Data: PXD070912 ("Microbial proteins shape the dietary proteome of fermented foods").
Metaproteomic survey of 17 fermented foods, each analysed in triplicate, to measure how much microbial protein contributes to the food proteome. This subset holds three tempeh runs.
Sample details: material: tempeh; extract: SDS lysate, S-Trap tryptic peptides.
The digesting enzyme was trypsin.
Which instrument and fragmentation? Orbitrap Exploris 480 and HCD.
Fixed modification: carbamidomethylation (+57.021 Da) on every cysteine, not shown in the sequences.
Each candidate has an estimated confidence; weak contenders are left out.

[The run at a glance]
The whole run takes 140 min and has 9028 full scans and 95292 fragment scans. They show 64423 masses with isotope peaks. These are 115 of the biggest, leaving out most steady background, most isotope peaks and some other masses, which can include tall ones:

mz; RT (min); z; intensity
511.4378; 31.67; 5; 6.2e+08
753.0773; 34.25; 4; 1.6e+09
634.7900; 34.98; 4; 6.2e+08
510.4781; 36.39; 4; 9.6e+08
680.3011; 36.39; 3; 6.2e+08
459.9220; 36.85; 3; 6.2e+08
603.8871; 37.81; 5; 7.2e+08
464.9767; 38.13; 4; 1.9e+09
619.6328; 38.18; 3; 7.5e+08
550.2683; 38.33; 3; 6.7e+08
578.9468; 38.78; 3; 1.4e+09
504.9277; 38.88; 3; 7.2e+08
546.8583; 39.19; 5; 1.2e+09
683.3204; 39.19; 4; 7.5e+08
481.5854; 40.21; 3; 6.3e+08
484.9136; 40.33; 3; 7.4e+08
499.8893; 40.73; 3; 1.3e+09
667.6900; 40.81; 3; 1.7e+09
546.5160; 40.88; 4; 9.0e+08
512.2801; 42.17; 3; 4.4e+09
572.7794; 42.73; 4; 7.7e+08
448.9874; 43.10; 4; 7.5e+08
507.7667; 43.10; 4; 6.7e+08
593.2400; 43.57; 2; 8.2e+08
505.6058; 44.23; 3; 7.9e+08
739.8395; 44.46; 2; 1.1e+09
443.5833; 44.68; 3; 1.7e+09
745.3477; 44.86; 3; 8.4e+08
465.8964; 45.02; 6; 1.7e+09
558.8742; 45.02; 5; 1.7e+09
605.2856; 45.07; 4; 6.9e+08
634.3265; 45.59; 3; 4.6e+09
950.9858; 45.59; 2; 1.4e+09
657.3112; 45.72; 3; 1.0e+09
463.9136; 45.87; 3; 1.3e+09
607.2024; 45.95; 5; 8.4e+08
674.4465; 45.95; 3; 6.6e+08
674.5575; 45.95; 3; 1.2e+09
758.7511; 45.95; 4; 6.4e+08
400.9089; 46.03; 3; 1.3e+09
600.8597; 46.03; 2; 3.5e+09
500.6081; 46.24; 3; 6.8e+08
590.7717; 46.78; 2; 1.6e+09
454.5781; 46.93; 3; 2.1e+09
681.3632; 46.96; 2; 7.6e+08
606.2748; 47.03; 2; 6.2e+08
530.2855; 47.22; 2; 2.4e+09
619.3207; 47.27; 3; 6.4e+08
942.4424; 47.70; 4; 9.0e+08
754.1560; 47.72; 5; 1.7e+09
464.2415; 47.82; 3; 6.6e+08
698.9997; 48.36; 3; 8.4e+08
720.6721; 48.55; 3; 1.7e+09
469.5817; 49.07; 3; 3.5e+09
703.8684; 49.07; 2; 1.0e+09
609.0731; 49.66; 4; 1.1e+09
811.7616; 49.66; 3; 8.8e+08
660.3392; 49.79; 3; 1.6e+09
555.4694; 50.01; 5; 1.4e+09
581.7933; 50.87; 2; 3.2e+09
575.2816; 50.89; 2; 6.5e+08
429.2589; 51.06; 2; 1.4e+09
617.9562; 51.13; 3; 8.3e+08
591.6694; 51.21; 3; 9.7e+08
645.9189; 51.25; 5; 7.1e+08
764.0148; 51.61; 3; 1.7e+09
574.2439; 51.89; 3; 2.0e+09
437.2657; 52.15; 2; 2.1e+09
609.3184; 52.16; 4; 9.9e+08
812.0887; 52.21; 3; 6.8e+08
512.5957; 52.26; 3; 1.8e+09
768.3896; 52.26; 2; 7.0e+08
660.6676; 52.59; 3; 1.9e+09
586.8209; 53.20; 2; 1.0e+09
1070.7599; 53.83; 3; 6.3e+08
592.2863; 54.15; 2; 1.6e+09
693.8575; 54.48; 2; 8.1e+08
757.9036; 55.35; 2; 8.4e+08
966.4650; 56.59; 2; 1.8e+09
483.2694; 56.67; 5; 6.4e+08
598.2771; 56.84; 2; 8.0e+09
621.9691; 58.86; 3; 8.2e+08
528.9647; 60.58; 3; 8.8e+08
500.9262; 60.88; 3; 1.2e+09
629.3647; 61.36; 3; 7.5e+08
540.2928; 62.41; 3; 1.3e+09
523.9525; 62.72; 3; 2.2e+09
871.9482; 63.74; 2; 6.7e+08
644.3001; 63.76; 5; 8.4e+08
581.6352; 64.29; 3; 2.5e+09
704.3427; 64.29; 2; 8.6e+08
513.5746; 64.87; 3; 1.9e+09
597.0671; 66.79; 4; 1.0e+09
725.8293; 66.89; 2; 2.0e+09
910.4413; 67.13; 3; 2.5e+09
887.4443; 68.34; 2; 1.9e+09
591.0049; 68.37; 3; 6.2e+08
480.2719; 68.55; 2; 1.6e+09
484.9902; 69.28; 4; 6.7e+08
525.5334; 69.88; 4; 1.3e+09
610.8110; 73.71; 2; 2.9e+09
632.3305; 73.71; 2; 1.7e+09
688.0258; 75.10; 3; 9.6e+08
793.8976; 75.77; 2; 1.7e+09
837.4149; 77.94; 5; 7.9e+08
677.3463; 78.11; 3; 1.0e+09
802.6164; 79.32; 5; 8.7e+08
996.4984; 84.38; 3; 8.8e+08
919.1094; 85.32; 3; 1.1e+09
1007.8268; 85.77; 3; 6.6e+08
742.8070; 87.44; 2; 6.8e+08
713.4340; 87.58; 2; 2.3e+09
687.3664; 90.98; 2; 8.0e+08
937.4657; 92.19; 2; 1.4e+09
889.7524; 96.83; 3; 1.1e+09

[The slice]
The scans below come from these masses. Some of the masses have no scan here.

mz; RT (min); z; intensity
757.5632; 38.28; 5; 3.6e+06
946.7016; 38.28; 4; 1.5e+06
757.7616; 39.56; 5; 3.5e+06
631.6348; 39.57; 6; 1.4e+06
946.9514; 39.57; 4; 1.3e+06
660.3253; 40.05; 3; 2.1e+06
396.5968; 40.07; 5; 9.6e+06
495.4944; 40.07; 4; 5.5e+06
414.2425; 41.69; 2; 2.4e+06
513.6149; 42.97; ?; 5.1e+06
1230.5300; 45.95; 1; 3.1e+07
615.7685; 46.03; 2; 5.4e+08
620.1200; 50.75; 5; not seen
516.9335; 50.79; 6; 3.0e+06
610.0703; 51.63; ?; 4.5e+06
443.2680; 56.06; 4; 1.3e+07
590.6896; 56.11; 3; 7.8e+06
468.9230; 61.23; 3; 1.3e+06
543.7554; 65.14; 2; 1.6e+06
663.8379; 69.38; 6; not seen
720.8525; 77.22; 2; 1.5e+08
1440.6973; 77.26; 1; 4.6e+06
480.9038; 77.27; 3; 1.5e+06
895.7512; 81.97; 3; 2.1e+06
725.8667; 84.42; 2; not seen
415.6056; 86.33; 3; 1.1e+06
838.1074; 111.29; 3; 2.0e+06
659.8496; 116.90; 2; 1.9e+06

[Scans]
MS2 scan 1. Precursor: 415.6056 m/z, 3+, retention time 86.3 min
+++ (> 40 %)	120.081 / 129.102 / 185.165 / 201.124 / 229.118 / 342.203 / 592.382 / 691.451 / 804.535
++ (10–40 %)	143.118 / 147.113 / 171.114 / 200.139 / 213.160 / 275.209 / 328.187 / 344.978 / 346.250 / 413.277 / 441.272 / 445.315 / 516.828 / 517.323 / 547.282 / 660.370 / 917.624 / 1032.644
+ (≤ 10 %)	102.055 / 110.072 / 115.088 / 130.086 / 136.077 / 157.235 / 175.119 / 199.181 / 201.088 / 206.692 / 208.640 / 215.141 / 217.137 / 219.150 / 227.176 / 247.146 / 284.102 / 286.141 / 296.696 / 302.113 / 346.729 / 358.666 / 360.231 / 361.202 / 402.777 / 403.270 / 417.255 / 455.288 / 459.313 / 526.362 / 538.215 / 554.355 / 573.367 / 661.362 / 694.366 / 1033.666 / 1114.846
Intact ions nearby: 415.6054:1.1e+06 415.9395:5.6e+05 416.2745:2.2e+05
Proposed peptides:
* VIDLLVFVAKK, 99%
Annotated peaks: 120.081 (Imm-F) | 129.102 (y1-H2O) | 130.086 (y1-NH3) | 143.118 (internal-VA-CO) | 147.113 (y1) | 171.114 (internal-VA) | 185.165 (a2) | 199.181 (internal-LL-CO) | 200.139 (internal-AK) | 201.124 (internal-ID-CO) | 213.160 (b2) | 219.150 (internal-VF-CO) | 227.176 (internal-LL) | 229.118 (internal-ID) | 247.146 (internal-VF) | 275.209 (y2) | 296.696 (y5++) | 328.187 (b3) | 342.203 (internal-IDL) | 346.250 (y3) | 360.231 (internal-LVF) | 402.777 (y7++) | 413.277 (a4) | 441.272 (b4) | 445.315 (y4) | 455.288 (internal-IDLL) | 459.313 (y8++) | 516.828 (y9++) | 526.362 (a5) | 554.355 (b5) | 573.367 (y10++) | 592.382 (y5) | 691.451 (y6) | 804.535 (y7) | 917.624 (y8) | 1032.644 (y9)

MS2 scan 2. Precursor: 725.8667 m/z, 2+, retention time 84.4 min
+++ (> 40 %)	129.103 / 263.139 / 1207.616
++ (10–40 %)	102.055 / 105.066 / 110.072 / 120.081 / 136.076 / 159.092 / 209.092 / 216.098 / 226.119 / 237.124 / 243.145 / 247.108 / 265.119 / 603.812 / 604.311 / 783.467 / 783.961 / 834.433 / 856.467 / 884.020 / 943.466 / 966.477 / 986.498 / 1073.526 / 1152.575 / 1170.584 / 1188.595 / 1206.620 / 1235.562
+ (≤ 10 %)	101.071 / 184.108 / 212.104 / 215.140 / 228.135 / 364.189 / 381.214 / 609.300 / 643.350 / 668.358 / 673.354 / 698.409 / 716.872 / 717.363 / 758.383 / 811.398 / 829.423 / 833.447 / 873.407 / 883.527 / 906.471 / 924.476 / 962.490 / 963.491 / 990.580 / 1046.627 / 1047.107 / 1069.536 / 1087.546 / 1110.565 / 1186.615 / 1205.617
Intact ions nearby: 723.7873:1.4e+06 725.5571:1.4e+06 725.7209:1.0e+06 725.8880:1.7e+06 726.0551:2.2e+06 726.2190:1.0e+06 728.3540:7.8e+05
Proposed peptides:
* YTIGSVDHITTPF, 99%
Annotated peaks: 110.072 (Imm-H) | 120.081 (Imm-F) | 136.076 (Imm-Y) | 237.124 (a2) | 247.108 (b2-H2O) | 263.139 (y2) | 265.119 (b2) | 364.189 (y3) | 873.407 (b8) | 986.498 (b9) | 1069.536 (b10-H2O) | 1073.526 (y10) | 1087.546 (b10) | 1170.584 (b11-H2O) | 1186.615 (y11) | 1188.595 (b11)

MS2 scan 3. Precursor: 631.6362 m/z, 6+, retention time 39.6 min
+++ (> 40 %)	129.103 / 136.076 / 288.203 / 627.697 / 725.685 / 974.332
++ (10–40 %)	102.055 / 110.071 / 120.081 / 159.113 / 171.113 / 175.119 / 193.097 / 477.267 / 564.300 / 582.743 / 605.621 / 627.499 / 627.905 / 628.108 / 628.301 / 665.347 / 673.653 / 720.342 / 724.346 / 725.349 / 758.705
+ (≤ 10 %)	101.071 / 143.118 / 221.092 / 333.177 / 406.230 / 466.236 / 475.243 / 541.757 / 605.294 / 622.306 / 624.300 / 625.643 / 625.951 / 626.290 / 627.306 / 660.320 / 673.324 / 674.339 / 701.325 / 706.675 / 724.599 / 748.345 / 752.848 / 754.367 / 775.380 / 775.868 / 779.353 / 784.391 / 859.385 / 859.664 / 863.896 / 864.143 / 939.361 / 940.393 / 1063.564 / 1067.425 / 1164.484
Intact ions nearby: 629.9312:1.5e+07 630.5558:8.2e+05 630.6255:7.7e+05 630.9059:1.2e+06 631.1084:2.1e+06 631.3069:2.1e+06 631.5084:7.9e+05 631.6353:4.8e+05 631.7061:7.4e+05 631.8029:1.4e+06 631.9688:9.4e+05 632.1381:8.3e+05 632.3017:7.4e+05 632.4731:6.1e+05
Proposed peptides:
* LGYGDDTTEKTQTNHKEENTSNEKPSTITSATSAK selected as M+1, 20%
* LGYGDDTTEKTQTN[Deamidated]HKEENTSNEKPSTITSATSAK, 10%
* LGYGDDTTEKTQTNHKEEN[Deamidated]TSNEKPSTITSATSAK, 10%
* LGYGDDTTEKTQTNHKEENTSN[Deamidated]EKPSTITSATSAK, 10%
Annotated peaks for the first candidate: 101.071 (Imm-Q) | 102.055 (Imm-E) | 110.071 (Imm-H) | 129.103 (y1-H2O) | 136.076 (Imm-Y) | 143.118 (a2) | 171.113 (b2) | 333.177 (y7++) | 406.230 (y4) | 475.243 (y10-NH3++) | 477.267 (y5) | 564.300 (y6) | 665.347 (y7) | 1063.564 (y11)

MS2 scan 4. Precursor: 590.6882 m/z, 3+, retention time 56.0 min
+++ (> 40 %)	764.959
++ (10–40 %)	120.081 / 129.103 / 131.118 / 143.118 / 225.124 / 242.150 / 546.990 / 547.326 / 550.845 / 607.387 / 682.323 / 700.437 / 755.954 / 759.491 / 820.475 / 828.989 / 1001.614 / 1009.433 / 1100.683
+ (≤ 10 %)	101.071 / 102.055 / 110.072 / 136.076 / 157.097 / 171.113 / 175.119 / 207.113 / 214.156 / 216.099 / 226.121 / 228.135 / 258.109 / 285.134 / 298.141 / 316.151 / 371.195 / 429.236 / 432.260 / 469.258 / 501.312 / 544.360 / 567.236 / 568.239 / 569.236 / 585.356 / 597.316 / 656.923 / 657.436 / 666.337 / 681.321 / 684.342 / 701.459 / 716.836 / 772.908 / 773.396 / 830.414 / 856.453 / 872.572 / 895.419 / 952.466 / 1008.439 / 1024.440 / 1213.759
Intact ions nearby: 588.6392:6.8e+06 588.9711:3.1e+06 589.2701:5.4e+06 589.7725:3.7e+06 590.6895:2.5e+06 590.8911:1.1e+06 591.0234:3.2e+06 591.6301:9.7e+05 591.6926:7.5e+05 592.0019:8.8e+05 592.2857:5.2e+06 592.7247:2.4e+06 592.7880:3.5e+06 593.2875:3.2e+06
Proposed peptides:
* LQESVIVEISKKQIR, 99%
Annotated peaks: 101.071 (Imm-Q) | 102.055 (Imm-E) | 175.119 (y1) | 214.156 (a2) | 225.124 (b2-NH3) | 242.150 (b2) | 258.109 (internal-QE) | 298.141 (internal-ESV-H2O) | 316.151 (internal-ESV) | 371.195 (b3) | 429.236 (internal-ESVI) | 501.312 (y8++) | 544.360 (y4) | 550.845 (y9++) | 607.387 (y10++) | 656.923 (y11++) | 700.437 (y12++) | 755.954 (y13-H2O++) | 759.491 (y6) | 764.959 (y13++) | 820.475 (y14-NH3++) | 828.989 (y14++) | 872.572 (y7) | 1001.614 (y8) | 1100.683 (y9) | 1213.759 (y10)

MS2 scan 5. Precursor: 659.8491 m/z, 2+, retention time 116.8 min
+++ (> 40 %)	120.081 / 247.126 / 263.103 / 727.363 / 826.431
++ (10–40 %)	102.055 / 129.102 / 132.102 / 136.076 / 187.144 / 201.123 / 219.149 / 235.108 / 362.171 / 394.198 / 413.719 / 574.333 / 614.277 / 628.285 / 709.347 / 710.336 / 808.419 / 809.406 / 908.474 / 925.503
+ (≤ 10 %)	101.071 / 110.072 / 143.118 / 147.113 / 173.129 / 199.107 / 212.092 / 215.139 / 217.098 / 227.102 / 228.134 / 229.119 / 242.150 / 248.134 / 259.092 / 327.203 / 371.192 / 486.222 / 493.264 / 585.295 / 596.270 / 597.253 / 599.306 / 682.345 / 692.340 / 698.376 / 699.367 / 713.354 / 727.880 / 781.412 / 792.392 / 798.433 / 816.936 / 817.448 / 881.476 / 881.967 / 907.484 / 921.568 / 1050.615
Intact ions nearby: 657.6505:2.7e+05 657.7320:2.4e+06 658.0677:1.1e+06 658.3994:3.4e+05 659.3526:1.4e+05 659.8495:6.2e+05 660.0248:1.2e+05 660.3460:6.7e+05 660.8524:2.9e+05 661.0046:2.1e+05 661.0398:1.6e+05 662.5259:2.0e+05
Proposed peptides:
* QLEENLVVFDL, 99%
Annotated peaks: 101.071 (a1) | 102.055 (Imm-E) | 120.081 (Imm-F) | 132.102 (y1) | 228.134 (internal-NL) | 229.119 (y2-H2O) | 235.108 (internal-FD-CO) | 242.150 (b2) | 247.126 (y2) | 259.092 (internal-EE) | 263.103 (internal-FD) | 327.203 (internal-NLV) | 362.171 (internal-VFD) | 371.192 (b3) | 394.198 (y3) | 486.222 (internal-LEEN) | 493.264 (y4) | 596.270 (b5-H2O) | 597.253 (b5-NH3) | 614.277 (b5) | 699.367 (a6) | 709.347 (b6-H2O) | 710.336 (b6-NH3) | 727.363 (b6) | 798.433 (a7) | 808.419 (b7-H2O) | 809.406 (b7-NH3) | 826.431 (b7) | 907.484 (b8-H2O) | 908.474 (b8-NH3) | 925.503 (b8)

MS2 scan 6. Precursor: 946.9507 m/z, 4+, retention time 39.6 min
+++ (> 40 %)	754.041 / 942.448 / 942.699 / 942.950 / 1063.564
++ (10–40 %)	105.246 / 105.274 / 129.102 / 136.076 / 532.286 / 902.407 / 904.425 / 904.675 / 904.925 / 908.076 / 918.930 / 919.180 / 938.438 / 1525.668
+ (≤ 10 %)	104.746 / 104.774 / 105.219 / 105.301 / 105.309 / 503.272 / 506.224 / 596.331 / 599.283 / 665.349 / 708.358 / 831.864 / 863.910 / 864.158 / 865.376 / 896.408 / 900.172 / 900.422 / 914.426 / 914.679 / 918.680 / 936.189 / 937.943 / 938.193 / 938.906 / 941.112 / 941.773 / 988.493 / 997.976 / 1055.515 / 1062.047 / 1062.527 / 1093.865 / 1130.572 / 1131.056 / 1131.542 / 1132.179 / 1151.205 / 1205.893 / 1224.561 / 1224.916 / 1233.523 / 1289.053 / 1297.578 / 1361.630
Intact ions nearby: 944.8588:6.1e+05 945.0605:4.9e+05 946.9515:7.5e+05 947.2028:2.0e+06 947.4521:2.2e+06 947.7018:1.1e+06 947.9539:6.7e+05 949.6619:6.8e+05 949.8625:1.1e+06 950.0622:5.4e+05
Proposed peptides:
* LGYGDDTTEKTQTN[Deamidated]HKEENTSNEKPSTITSATSAK, 50%
* LGYGDDTTEKTQ[Deamidated]TNHKEENTSNEKPSTITSATSAK, 10%
* LGYGDDTTEKTQTNHKEEN[Deamidated]TSNEKPSTITSATSAK, 5%
* LGYGDDTTEKTQTNHKEENTSN[Deamidated]EKPSTITSATSAK, 5%
The site of the modification is ambiguous.
Annotated peaks for the first candidate: 129.102 (y1-H2O) | 136.076 (Imm-Y) | 506.224 (b5) | 532.286 (y11++) | 596.331 (y12++) | 665.349 (y7) | 708.358 (y20+++) | 754.041 (y21+++) | 831.864 (b15++) | 865.376 (b23+++) | 904.425 (y33++++) | 904.675 (y33++++ iso1) | 904.925 (y33++++ iso2) | 908.076 (b24+++) | 918.680 (y34++++) | 918.930 (y34++++ iso1) | 919.180 (y34++++ iso2) | 942.448 (precursor-H2O++++) | 942.699 (precursor-NH3++++) | 942.950 (precursor-NH3++++ iso1) | 997.976 (y19++) | 1055.515 (y29+++) | 1062.047 (y20++) | 1063.564 (y11) | 1093.865 (y30+++) | 1130.572 (y21++) | 1132.179 (y31+++) | 1151.205 (y32+++) | 1224.561 (y34+++) | 1289.053 (b23-NH3++) | 1297.578 (b23++) | 1361.630 (b24++) | 1525.668 (b14)

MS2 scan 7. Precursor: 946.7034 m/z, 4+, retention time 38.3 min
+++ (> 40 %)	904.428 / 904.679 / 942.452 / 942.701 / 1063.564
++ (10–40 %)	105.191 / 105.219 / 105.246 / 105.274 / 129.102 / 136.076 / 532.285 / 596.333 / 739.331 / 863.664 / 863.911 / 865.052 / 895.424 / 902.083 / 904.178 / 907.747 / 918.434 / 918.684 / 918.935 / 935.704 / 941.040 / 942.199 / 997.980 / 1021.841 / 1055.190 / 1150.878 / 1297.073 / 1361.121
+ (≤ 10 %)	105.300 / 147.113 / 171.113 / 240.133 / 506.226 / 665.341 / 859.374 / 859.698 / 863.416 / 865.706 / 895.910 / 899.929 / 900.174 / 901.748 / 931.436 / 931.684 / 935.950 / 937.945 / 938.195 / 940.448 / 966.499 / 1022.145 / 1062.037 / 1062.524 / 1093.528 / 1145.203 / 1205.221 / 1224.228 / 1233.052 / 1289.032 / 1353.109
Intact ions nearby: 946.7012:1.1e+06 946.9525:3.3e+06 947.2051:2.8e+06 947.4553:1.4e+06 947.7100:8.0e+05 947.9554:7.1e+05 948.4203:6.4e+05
Proposed peptides:
* LGYGDDTTEKTQTNHKEENTSNEKPSTITSATSAK, 90%
Annotated peaks: 129.102 (y1-H2O) | 136.076 (Imm-Y) | 147.113 (y1) | 171.113 (b2) | 506.226 (b5) | 532.285 (y11++) | 596.333 (y12++) | 665.341 (y7) | 865.052 (b23+++) | 895.424 (b16++) | 904.178 (y33++++) | 904.428 (y33++++ iso1) | 904.679 (y33++++ iso2) | 907.747 (b24+++) | 918.434 (y34++++) | 918.684 (y34++++ iso1) | 918.935 (y34++++ iso2) | 942.199 (precursor-H2O++++) | 942.452 (precursor-NH3++++) | 942.701 (precursor-NH3++++ iso1) | 966.499 (y10) | 997.980 (y19++) | 1055.190 (y29+++) | 1062.037 (y20++) | 1063.564 (y11) | 1093.528 (y30+++) | 1150.878 (y32+++) | 1205.221 (y33+++) | 1224.228 (y34+++) | 1297.073 (b23++) | 1361.121 (b24++)

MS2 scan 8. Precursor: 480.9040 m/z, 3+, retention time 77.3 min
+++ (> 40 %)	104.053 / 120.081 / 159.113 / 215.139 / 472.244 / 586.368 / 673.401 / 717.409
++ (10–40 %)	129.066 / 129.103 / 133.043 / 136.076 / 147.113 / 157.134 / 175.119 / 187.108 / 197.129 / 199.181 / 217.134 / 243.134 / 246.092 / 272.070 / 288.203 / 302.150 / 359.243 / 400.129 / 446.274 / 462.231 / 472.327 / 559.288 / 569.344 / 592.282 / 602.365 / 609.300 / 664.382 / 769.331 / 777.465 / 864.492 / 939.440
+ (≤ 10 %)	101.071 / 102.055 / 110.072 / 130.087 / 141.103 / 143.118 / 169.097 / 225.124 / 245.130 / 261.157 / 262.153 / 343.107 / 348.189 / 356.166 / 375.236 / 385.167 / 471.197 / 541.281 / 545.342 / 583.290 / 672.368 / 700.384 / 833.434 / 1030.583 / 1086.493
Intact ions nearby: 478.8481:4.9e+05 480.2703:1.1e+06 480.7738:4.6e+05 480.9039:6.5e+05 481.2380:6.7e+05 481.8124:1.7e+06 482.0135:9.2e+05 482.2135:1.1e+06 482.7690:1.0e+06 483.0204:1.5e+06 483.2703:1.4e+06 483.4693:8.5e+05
Proposed peptides:
* SVAPFGLCFNSNK, 99%
Annotated peaks: 120.081 (Imm-F) | 129.103 (y1-H2O) | 130.087 (y1-NH3) | 133.043 (Imm-C(cam)) | 147.113 (y1) | 159.113 (a2) | 169.097 (b2-H2O) | 187.108 (b2) | 261.157 (y2) | 302.150 (internal-PFG) | 348.189 (y3) | 385.167 (y6++) | 462.231 (y4) | 541.281 (b6-H2O) | 559.288 (b6) | 592.282 (y10++) | 609.300 (y5) | 672.368 (b7) | 769.331 (y6) | 939.440 (y8)

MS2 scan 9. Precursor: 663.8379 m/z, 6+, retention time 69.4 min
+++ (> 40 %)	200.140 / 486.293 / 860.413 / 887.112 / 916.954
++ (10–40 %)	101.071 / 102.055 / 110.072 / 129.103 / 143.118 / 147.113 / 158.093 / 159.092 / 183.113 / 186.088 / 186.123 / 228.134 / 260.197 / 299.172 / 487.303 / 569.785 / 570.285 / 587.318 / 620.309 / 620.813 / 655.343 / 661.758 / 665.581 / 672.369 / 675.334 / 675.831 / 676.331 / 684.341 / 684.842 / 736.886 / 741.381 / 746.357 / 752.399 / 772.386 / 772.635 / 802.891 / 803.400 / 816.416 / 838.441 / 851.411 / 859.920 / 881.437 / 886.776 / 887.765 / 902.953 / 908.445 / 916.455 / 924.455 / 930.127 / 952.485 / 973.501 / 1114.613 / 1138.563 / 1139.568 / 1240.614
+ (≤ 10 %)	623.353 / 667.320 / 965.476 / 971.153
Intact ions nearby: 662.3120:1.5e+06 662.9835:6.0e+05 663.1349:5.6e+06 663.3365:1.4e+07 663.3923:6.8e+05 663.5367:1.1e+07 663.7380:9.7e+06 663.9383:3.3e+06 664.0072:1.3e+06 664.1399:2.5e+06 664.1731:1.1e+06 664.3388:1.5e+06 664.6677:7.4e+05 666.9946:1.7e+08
Proposed peptides: unidentified

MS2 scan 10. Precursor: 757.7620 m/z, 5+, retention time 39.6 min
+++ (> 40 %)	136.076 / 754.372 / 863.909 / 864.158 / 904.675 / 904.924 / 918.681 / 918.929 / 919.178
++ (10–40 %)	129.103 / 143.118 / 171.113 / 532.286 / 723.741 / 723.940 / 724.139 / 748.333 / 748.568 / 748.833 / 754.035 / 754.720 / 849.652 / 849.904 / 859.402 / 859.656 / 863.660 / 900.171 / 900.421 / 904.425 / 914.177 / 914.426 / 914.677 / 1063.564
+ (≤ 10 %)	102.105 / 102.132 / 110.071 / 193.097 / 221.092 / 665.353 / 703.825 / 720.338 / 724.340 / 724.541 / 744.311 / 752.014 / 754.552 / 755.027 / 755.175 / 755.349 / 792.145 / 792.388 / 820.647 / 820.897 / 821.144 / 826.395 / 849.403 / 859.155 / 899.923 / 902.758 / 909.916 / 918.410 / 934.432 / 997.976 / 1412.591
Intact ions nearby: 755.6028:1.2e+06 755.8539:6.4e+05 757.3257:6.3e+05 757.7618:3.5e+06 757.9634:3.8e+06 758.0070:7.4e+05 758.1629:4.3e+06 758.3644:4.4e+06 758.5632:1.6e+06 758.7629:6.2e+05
Proposed peptides:
* LGYGDDTTEKTQTNHKEENTSNEKPSTITSATSAK selected as M+1, 25%
* LGYGDDTTEKTQTN[Deamidated]HKEENTSNEKPSTITSATSAK, 15%
* LGYGDDTTEKTQTNHKEENTSN[Deamidated]EKPSTITSATSAK, 5%
* LGYGDDTTEKTQTNHKEEN[Deamidated]TSNEKPSTITSATSAK, 5%
Annotated peaks for the first candidate: 110.071 (Imm-H) | 129.103 (y1-H2O) | 136.076 (Imm-Y) | 143.118 (a2) | 171.113 (b2) | 532.286 (y11++) | 665.353 (y7) | 754.035 (y21+++) | 754.372 (y21+++ iso1) | 997.976 (y19++) | 1063.564 (y11)

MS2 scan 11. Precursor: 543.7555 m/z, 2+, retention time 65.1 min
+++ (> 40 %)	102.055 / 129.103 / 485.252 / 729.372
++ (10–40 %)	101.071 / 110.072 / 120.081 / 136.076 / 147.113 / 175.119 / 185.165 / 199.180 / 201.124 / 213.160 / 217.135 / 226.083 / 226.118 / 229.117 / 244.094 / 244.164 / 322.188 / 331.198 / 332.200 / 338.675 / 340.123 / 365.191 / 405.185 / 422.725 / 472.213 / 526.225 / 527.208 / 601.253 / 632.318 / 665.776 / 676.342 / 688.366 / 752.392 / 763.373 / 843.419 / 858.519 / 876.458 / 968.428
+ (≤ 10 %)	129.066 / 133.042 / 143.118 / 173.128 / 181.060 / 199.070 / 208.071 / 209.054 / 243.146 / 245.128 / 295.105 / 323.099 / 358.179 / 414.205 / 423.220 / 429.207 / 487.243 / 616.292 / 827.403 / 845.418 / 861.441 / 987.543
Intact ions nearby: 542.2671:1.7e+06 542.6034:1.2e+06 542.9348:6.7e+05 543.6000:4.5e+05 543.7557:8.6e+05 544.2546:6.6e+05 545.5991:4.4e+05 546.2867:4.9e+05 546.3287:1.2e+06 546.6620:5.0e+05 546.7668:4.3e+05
Proposed peptides:
* ENNPFYFR, 99%
Annotated peaks: 102.055 (a1) | 120.081 (Imm-F) | 136.076 (Imm-Y) | 175.119 (y1) | 226.083 (b2-H2O) | 244.094 (b2) | 322.188 (y2) | 340.123 (b3-H2O) | 365.191 (y5++) | 485.252 (y3) | 632.318 (y4) | 729.372 (y5) | 843.419 (y6)

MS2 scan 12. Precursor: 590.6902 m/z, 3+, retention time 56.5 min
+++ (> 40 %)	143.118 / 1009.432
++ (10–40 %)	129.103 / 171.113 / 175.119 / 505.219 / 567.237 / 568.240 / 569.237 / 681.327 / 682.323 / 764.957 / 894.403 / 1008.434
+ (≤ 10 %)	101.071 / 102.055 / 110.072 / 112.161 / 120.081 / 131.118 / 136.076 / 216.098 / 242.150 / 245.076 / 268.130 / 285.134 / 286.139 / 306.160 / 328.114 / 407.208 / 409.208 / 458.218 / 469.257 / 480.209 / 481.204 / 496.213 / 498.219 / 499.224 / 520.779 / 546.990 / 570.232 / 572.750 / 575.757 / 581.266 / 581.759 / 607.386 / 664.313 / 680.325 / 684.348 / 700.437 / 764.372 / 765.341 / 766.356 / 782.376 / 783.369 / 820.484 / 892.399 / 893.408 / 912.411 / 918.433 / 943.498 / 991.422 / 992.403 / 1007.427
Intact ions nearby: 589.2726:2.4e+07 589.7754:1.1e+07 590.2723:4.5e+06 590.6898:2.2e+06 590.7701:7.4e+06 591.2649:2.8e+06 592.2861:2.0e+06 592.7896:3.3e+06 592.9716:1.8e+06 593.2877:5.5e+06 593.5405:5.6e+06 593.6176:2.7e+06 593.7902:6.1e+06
The same precursor as scan 4 and at about the same time. Shared peaks include that scan's b2, y1, y10++, y12++ and y13++.
Proposed peptides:
* LQESVIVEISKKQIR, 90%
Annotated peaks: 101.071 (Imm-Q) | 102.055 (Imm-E) | 175.119 (y1) | 242.150 (b2) | 607.386 (y10++) | 700.437 (y12++) | 764.957 (y13++)

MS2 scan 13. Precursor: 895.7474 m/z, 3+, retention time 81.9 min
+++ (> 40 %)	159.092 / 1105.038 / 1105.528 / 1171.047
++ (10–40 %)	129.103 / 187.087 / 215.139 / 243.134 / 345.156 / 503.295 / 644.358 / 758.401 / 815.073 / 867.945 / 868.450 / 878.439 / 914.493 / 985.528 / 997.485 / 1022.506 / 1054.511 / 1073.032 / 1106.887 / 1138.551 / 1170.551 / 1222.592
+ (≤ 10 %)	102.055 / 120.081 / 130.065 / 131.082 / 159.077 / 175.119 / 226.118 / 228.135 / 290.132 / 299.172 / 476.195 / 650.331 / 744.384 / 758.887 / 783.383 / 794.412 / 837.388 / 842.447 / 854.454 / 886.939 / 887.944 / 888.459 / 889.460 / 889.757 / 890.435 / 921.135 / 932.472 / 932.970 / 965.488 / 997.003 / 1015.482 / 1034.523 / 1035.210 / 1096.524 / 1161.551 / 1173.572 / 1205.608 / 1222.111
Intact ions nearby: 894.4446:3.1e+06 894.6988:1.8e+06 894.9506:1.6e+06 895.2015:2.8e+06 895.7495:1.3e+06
Proposed peptides:
* SAWMTDEEFAREM[Oxidation]VAGVNPCVIR selected as M+1, 99%
Annotated peaks: 102.055 (Imm-E) | 120.081 (Imm-F) | 131.082 (a2) | 159.077 (b2) | 159.092 (Imm-W) | 175.119 (y1) | 228.135 (internal-VAG) | 345.156 (b3) | 476.195 (b4) | 644.358 (y5) | 758.401 (y6) | 758.887 (y13++) | 794.412 (y14++) | 867.945 (y15++) | 868.450 (y15++ iso1) | 914.493 (y8) | 932.472 (y16++) | 932.970 (y16++ iso1) | 985.528 (y9) | 997.003 (y17++) | 1022.506 (y18-CH4SO++) | 1054.511 (y18++) | 1073.032 (y19-CH4SO++) | 1096.524 (y19-NH3++) | 1105.038 (y19++) | 1138.551 (y20-CH4SO++) | 1161.551 (y20-H2O++) | 1170.551 (y20++) | 1171.047 (y20++ iso1)

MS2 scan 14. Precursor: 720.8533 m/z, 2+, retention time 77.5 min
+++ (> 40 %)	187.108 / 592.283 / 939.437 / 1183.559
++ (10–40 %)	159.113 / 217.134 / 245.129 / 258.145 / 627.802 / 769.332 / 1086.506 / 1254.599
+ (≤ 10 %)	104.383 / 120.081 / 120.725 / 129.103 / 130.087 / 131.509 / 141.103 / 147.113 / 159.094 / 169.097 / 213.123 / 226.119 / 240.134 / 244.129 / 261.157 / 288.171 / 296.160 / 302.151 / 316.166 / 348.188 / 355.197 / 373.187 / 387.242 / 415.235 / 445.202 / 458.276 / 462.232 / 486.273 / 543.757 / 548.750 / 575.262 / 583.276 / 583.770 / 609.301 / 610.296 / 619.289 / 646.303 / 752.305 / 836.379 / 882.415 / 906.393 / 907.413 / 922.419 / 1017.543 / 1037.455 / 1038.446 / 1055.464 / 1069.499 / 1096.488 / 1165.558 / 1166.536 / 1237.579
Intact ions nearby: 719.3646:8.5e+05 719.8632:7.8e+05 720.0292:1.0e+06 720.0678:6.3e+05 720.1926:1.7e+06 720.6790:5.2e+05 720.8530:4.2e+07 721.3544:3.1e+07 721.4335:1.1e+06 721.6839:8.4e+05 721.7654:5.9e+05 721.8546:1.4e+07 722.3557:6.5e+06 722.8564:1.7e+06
The same neutral mass as scan 8, in a different charge state and at about the same time. Recurring here: that scan's y1, y2, y3, y4, y5, y6, y8 and y10++.
Proposed peptides:
* SVAPFGLCFNSNK, 99%
Annotated peaks: 120.081 (Imm-F) | 129.103 (y1-H2O) | 130.087 (y1-NH3) | 147.113 (y1) | 159.113 (a2) | 169.097 (b2-H2O) | 187.108 (b2) | 217.134 (internal-PF-CO) | 240.134 (b3-H2O) | 244.129 (y2-NH3) | 245.129 (internal-PF) | 258.145 (b3) | 261.157 (y2) | 302.151 (internal-PFG) | 316.166 (internal-APF) | 348.188 (y3) | 355.197 (b4) | 373.187 (internal-APFG) | 415.235 (internal-VAPF) | 445.202 (y4-NH3) | 462.232 (y4) | 543.757 (y9++) | 575.262 (internal-PFGLC) | 583.276 (y10-H2O++) | 583.770 (y10-NH3++) | 592.283 (y10++) | 609.301 (y5) | 619.289 (y11-NH3++) | 627.802 (y11++) | 752.305 (y6-NH3) | 769.332 (y6) | 882.415 (y7) | 922.419 (y8-NH3) | 939.437 (y8) | 1086.506 (y9) | 1165.558 (y10-H2O) | 1166.536 (y10-NH3) | 1183.559 (y10) | 1237.579 (y11-NH3) | 1254.599 (y11)

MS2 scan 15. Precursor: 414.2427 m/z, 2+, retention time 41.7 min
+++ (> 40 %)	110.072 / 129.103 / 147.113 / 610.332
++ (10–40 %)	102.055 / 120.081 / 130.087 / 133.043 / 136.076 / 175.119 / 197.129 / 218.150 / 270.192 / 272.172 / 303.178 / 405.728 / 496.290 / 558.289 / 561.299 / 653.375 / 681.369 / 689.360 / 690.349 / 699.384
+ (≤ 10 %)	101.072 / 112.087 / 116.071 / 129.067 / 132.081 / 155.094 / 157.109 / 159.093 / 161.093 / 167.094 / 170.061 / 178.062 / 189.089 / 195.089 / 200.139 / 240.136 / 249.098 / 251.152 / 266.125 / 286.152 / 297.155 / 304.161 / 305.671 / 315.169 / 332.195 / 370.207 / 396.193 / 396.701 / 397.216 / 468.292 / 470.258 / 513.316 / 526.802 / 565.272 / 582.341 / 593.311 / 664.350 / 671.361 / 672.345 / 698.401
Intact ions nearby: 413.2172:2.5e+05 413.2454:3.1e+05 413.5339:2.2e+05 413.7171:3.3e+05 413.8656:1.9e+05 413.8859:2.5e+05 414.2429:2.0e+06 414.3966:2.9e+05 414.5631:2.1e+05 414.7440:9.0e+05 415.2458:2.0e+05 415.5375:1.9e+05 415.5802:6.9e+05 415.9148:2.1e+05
Proposed peptides:
* RLPENAK, 98%
Annotated peaks: 102.055 (Imm-E) | 112.087 (Imm-R-NH3) | 129.103 (y1-H2O) | 130.087 (y1-NH3) | 147.113 (y1) | 200.139 (y2-H2O) | 218.150 (y2) | 240.136 (b4-NH3++) | 270.192 (b2) | 297.155 (b5-NH3++) | 305.671 (b5++) | 315.169 (y3-NH3) | 332.195 (y3) | 405.728 (precursor-NH3++) | 468.292 (a4) | 496.290 (b4) | 558.289 (y5) | 582.341 (a5) | 593.311 (b5-NH3) | 610.332 (b5) | 653.375 (a6) | 681.369 (b6)

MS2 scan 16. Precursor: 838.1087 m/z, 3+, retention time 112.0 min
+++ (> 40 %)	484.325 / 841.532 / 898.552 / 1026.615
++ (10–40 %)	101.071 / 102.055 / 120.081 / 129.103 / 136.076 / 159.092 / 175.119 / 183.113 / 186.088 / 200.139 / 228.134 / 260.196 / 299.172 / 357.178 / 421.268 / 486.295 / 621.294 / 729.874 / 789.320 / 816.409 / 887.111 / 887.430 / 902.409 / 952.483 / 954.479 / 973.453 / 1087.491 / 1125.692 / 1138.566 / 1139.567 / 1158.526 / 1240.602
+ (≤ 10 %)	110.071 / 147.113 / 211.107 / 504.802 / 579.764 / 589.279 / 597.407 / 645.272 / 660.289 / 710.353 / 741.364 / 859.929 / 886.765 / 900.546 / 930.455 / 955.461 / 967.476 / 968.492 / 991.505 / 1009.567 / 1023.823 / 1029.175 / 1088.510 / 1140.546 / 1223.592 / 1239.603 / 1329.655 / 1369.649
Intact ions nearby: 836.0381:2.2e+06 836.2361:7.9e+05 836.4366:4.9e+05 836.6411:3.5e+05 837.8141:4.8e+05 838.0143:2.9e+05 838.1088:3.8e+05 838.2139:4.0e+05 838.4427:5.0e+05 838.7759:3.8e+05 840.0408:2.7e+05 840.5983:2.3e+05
Proposed peptides:
* AGDSSLEELANATQVQGPFLPIVR, 99%
Annotated peaks: 101.071 (a2) | 102.055 (Imm-E) | 120.081 (Imm-F) | 175.119 (y1) | 186.088 (internal-AN) | 200.139 (internal-QV-CO) | 228.134 (internal-QV) | 299.172 (internal-LAN) | 421.268 (y7++) | 484.325 (y4) | 597.407 (y5) | 660.289 (b7) | 789.320 (b8) | 841.532 (y7) | 898.552 (y8) | 902.409 (b9) | 973.453 (b10) | 1009.567 (y9-NH3) | 1026.615 (y9) | 1087.491 (b11) | 1125.692 (y10) | 1158.526 (b12)

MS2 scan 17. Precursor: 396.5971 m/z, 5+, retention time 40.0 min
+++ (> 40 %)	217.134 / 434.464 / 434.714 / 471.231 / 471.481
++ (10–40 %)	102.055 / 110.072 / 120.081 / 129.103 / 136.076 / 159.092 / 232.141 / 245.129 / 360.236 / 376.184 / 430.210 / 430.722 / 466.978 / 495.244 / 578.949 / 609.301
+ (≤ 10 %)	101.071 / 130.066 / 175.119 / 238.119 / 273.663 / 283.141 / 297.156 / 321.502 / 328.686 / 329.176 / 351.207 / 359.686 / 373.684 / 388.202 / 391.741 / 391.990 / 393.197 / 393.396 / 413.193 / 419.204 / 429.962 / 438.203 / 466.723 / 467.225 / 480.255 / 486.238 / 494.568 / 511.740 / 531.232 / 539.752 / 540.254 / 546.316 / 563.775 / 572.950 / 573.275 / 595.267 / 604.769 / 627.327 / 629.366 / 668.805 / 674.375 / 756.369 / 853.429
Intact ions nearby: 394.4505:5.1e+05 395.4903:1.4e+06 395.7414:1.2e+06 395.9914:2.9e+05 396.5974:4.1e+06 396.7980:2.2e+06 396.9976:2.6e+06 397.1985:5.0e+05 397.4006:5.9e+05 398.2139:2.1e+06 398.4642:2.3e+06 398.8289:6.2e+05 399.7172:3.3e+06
Proposed peptides:
* PFPRPEEHEGEQWKGR, 99%
Annotated peaks: 101.071 (Imm-Q) | 102.055 (Imm-E) | 110.072 (Imm-H) | 120.081 (Imm-F) | 159.092 (Imm-W) | 175.119 (y1) | 217.134 (a2) | 232.141 (y2) | 245.129 (b2) | 273.663 (y4++) | 329.176 (y5-NH3++) | 360.236 (y3) | 376.184 (y9+++) | 419.204 (y10+++) | 430.722 (y7++) | 480.255 (internal-PRPE) | 486.238 (y8-H2O++) | 494.568 (y12+++) | 495.244 (y8++) | 546.316 (y4) | 563.775 (y9++) | 578.949 (y14+++) | 609.301 (internal-PRPEE) | 674.375 (y5) | 853.429 (b7)

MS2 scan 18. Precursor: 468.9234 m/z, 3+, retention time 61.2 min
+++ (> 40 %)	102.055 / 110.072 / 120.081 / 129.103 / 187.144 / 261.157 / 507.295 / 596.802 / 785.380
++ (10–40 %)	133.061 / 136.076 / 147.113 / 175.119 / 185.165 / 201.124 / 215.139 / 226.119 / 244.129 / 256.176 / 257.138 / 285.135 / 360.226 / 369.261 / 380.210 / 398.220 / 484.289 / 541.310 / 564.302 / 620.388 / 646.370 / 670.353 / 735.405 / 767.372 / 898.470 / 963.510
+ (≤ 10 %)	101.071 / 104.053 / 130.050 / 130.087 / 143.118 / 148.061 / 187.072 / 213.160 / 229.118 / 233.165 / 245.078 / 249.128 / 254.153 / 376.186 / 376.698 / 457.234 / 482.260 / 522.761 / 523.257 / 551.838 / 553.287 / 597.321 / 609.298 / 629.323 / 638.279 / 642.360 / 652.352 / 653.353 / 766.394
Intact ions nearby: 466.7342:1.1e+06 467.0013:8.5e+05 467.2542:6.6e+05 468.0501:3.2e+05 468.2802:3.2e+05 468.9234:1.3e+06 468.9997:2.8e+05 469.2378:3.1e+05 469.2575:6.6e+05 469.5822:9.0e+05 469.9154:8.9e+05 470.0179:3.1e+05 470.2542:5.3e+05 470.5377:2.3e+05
Proposed peptides:
* RVLDGEDLFVNK, 75%
* RVIDGEDLFVNK, 25%
Mass alone cannot separate the I and L versions.
Annotated peaks for the first candidate: 102.055 (Imm-E) | 120.081 (b2-NH3++) | 129.103 (y1-H2O) | 130.087 (y1-NH3) | 147.113 (y1) | 185.165 (internal-VL-CO) | 187.072 (internal-GE) | 201.124 (internal-LD-CO) | 213.160 (internal-VL) | 229.118 (internal-LD) | 244.129 (y2-NH3) | 245.078 (internal-ED) | 254.153 (y4++) | 256.176 (b2) | 261.157 (y2) | 360.226 (y3) | 369.261 (b3) | 376.186 (internal-DLF) | 484.289 (b4) | 507.295 (y4) | 541.310 (b5) | 642.360 (a6) | 670.353 (b6) | 735.405 (y6) | 767.372 (b7-H2O) | 785.380 (b7) | 898.470 (b8)

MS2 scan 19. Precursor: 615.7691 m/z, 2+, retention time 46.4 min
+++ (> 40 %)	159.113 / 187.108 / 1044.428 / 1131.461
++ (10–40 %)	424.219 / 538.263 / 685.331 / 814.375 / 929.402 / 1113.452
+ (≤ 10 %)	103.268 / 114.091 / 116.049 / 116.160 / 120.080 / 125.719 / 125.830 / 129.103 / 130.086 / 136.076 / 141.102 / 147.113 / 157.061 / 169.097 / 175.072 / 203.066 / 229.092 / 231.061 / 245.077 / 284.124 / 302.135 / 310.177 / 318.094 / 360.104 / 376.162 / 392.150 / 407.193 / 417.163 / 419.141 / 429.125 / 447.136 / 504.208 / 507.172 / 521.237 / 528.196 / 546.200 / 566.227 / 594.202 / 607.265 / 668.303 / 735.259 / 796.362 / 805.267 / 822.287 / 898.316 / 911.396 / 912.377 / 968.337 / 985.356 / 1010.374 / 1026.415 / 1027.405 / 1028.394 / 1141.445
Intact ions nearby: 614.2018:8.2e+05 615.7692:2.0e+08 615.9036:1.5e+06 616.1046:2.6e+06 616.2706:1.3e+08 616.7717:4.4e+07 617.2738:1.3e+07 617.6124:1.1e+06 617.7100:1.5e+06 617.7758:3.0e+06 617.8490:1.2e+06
Proposed peptides:
* VSDDEFNNYK, 99%
Annotated peaks: 120.080 (Imm-F) | 129.103 (y1-H2O) | 130.086 (y1-NH3) | 136.076 (Imm-Y) | 147.113 (y1) | 159.113 (a2) | 169.097 (b2-H2O) | 175.072 (internal-SD-CO) | 187.108 (b2) | 203.066 (internal-SD) | 229.092 (internal-NN) | 231.061 (internal-DD) | 245.077 (internal-DE) | 284.124 (b3-H2O) | 302.135 (b3) | 310.177 (y2) | 318.094 (internal-SDD) | 360.104 (internal-DDE) | 376.162 (internal-FNN) | 407.193 (y3-NH3) | 417.163 (b4) | 424.219 (y3) | 447.136 (internal-SDDE) | 507.172 (internal-DDEF) | 521.237 (y4-NH3) | 528.196 (b5-H2O) | 538.263 (y4) | 546.200 (b5) | 668.303 (y5-NH3) | 685.331 (y5) | 796.362 (y6-H2O) | 814.375 (y6) | 911.396 (y7-H2O) | 912.377 (y7-NH3) | 929.402 (y7) | 1026.415 (y8-H2O) | 1027.405 (y8-NH3) | 1044.428 (y8) | 1113.452 (y9-H2O) | 1131.461 (y9)

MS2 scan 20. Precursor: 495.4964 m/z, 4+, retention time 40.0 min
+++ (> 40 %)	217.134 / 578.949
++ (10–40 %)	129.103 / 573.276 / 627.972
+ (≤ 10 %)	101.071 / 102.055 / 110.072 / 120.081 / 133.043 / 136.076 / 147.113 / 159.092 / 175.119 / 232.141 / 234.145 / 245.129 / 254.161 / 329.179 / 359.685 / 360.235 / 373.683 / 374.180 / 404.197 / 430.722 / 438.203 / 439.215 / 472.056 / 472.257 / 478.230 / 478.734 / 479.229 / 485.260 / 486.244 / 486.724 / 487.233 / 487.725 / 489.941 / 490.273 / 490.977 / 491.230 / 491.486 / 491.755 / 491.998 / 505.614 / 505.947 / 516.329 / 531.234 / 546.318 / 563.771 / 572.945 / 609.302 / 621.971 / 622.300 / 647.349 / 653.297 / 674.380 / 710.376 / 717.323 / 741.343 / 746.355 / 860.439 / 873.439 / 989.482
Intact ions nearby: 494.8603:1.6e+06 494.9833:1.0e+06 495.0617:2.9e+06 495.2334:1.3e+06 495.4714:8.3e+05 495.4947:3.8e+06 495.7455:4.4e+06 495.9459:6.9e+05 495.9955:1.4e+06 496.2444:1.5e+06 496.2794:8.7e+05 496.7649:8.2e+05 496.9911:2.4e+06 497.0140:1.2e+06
The same neutral mass as scan 17, at another charge and at about the same time. Shared peaks include that scan's y1, y2, y3, y4, y5, y7++, y9++ and y14+++.
Proposed peptides:
* PFPRPEEHEGEQWKGR, 99%
Annotated peaks: 101.071 (Imm-Q) | 102.055 (Imm-E) | 110.072 (Imm-H) | 120.081 (Imm-F) | 159.092 (Imm-W) | 175.119 (y1) | 217.134 (a2) | 232.141 (y2) | 245.129 (b2) | 254.161 (internal-PR) | 329.179 (y5-NH3++) | 360.235 (y3) | 430.722 (y7++) | 486.244 (y8-H2O++) | 487.233 (b8-NH3++) | 546.318 (y4) | 563.771 (y9++) | 578.949 (y14+++) | 609.302 (internal-PRPEE) | 627.972 (y15+++) | 653.297 (b11++) | 674.380 (y5) | 717.323 (b12++) | 741.343 (y12++) | 746.355 (internal-PRPEEH) | 860.439 (y7) | 989.482 (y8)

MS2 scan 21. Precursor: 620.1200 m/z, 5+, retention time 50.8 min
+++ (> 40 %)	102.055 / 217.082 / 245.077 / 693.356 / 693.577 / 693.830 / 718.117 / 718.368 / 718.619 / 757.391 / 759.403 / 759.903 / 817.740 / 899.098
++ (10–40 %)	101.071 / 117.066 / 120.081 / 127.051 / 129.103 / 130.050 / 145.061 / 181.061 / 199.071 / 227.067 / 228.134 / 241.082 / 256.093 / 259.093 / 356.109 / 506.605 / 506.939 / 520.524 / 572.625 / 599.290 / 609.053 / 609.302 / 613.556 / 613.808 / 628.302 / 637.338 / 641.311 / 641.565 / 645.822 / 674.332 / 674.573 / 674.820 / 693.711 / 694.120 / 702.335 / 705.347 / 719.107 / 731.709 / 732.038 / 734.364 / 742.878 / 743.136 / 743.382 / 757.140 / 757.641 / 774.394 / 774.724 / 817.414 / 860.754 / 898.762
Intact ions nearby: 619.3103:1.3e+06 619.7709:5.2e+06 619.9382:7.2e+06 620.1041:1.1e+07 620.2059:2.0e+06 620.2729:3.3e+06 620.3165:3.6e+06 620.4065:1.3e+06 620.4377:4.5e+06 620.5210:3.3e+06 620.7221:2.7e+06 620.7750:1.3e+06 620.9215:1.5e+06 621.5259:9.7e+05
Proposed peptides:
* AGVVGRQDISDVARNEGVSVTETKVGCHR, 60%
Annotated peaks: 101.071 (a2) | 102.055 (Imm-E) | 228.134 (b3) | 628.302 (y5) | 705.347 (y19+++) | 734.364 (y20+++)

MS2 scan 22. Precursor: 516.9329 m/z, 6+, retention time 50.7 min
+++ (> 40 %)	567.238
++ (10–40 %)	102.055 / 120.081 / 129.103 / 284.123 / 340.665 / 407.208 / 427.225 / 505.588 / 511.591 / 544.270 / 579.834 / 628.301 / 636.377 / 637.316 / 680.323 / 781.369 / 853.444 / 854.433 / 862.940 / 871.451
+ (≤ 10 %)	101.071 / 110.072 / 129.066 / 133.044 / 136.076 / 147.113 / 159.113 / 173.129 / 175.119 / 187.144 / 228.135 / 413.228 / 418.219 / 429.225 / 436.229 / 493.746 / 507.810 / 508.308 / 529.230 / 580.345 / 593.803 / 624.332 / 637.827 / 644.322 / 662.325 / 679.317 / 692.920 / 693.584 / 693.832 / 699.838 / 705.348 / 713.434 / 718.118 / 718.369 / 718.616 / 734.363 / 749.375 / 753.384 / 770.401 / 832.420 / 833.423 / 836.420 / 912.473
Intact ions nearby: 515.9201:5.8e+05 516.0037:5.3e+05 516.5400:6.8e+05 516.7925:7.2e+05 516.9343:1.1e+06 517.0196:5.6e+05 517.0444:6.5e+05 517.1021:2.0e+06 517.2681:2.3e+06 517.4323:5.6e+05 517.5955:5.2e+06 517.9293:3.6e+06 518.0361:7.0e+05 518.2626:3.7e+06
Proposed peptides:
* AGVVGRQDISDVARNEGVSVTETKVGCHR, 90%
Annotated peaks: 101.071 (a2) | 102.055 (Imm-E) | 110.072 (Imm-H) | 129.066 (b2) | 133.044 (Imm-C(cam)) | 175.119 (y1) | 228.135 (b3) | 429.225 (y7++) | 493.746 (y8++) | 529.230 (y4) | 544.270 (y9++) | 593.803 (y10++) | 628.301 (y5) | 637.316 (y11++) | 705.348 (y19+++) | 734.363 (y20+++) | 854.433 (b17-NH3++) | 862.940 (b17++) | 912.473 (b18++)

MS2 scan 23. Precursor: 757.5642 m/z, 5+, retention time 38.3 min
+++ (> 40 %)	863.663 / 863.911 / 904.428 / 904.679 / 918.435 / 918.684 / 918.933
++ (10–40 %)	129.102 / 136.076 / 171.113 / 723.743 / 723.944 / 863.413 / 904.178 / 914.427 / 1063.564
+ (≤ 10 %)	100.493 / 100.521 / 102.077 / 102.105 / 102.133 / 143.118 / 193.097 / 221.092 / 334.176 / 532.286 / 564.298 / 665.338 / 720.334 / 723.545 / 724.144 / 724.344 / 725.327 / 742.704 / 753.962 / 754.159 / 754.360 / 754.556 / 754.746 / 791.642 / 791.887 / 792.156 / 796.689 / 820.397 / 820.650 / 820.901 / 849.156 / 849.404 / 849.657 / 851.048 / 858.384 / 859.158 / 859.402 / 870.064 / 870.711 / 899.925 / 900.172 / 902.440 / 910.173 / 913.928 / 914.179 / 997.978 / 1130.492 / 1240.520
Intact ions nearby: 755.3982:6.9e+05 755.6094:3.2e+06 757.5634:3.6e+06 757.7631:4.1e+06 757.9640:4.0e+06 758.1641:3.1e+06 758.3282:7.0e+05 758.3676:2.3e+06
Same neutral mass as scan 7, at another charge and at about the same time. The peaks in common include scan 7's b2, y11, y11++ and y19++.
Proposed peptides:
* LGYGDDTTEKTQTNHKEENTSNEKPSTITSATSAK, 60%
Annotated peaks: 129.102 (y1-H2O) | 136.076 (Imm-Y) | 143.118 (a2) | 171.113 (b2) | 334.176 (b3) | 532.286 (y11++) | 564.298 (y6) | 723.545 (y33^5) | 723.743 (y33^5 iso1) | 723.944 (y33^5 iso2) | 724.144 (y33^5 iso3) | 753.962 (precursor-H2O^5) | 754.159 (precursor-NH3^5) | 754.360 (precursor-NH3^5 iso1) | 754.556 (precursor-NH3^5 iso2) | 997.978 (y19++) | 1063.564 (y11)

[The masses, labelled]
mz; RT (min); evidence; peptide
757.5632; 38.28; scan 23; LGYGDDTTEKTQTNHKEENTSNEKPSTITSATSAK (uncertain)
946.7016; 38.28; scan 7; LGYGDDTTEKTQTNHKEENTSNEKPSTITSATSAK
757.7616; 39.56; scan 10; LGYGDDTTEKTQTNHKEENTSNEKPSTITSATSAK selected as M+1 (only a guess)
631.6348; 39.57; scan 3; LGYGDDTTEKTQTNHKEENTSNEKPSTITSATSAK selected as M+1 (only a guess)
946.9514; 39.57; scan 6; LGYGDDTTEKTQTN[Deamidated]HKEENTSNEKPSTITSATSAK (only a guess)
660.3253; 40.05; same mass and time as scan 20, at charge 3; PFPRPEEHEGEQWKGR
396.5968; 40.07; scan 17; PFPRPEEHEGEQWKGR
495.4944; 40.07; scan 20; PFPRPEEHEGEQWKGR
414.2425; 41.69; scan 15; RLPENAK
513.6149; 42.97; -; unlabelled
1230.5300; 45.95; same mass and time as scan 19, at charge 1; VSDDEFNNYK
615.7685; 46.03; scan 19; VSDDEFNNYK
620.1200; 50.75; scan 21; AGVVGRQDISDVARNEGVSVTETKVGCHR (uncertain)
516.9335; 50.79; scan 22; AGVVGRQDISDVARNEGVSVTETKVGCHR
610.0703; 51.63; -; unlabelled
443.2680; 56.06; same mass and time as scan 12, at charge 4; LQESVIVEISKKQIR
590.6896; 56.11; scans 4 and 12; LQESVIVEISKKQIR
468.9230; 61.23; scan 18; RVLDGEDLFVNK (I or L uncertain)
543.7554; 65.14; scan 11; ENNPFYFR
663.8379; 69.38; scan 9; unlabelled
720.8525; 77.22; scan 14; SVAPFGLCFNSNK
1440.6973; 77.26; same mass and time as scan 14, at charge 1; SVAPFGLCFNSNK
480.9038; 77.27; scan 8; SVAPFGLCFNSNK
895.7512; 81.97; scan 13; SAWMTDEEFAREM[Oxidation]VAGVNPCVIR selected as M+1
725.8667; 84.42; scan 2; YTIGSVDHITTPF
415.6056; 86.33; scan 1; VIDLLVFVAKK
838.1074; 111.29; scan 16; AGDSSLEELANATQVQGPFLPIVR
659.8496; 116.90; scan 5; QLEENLVVFDL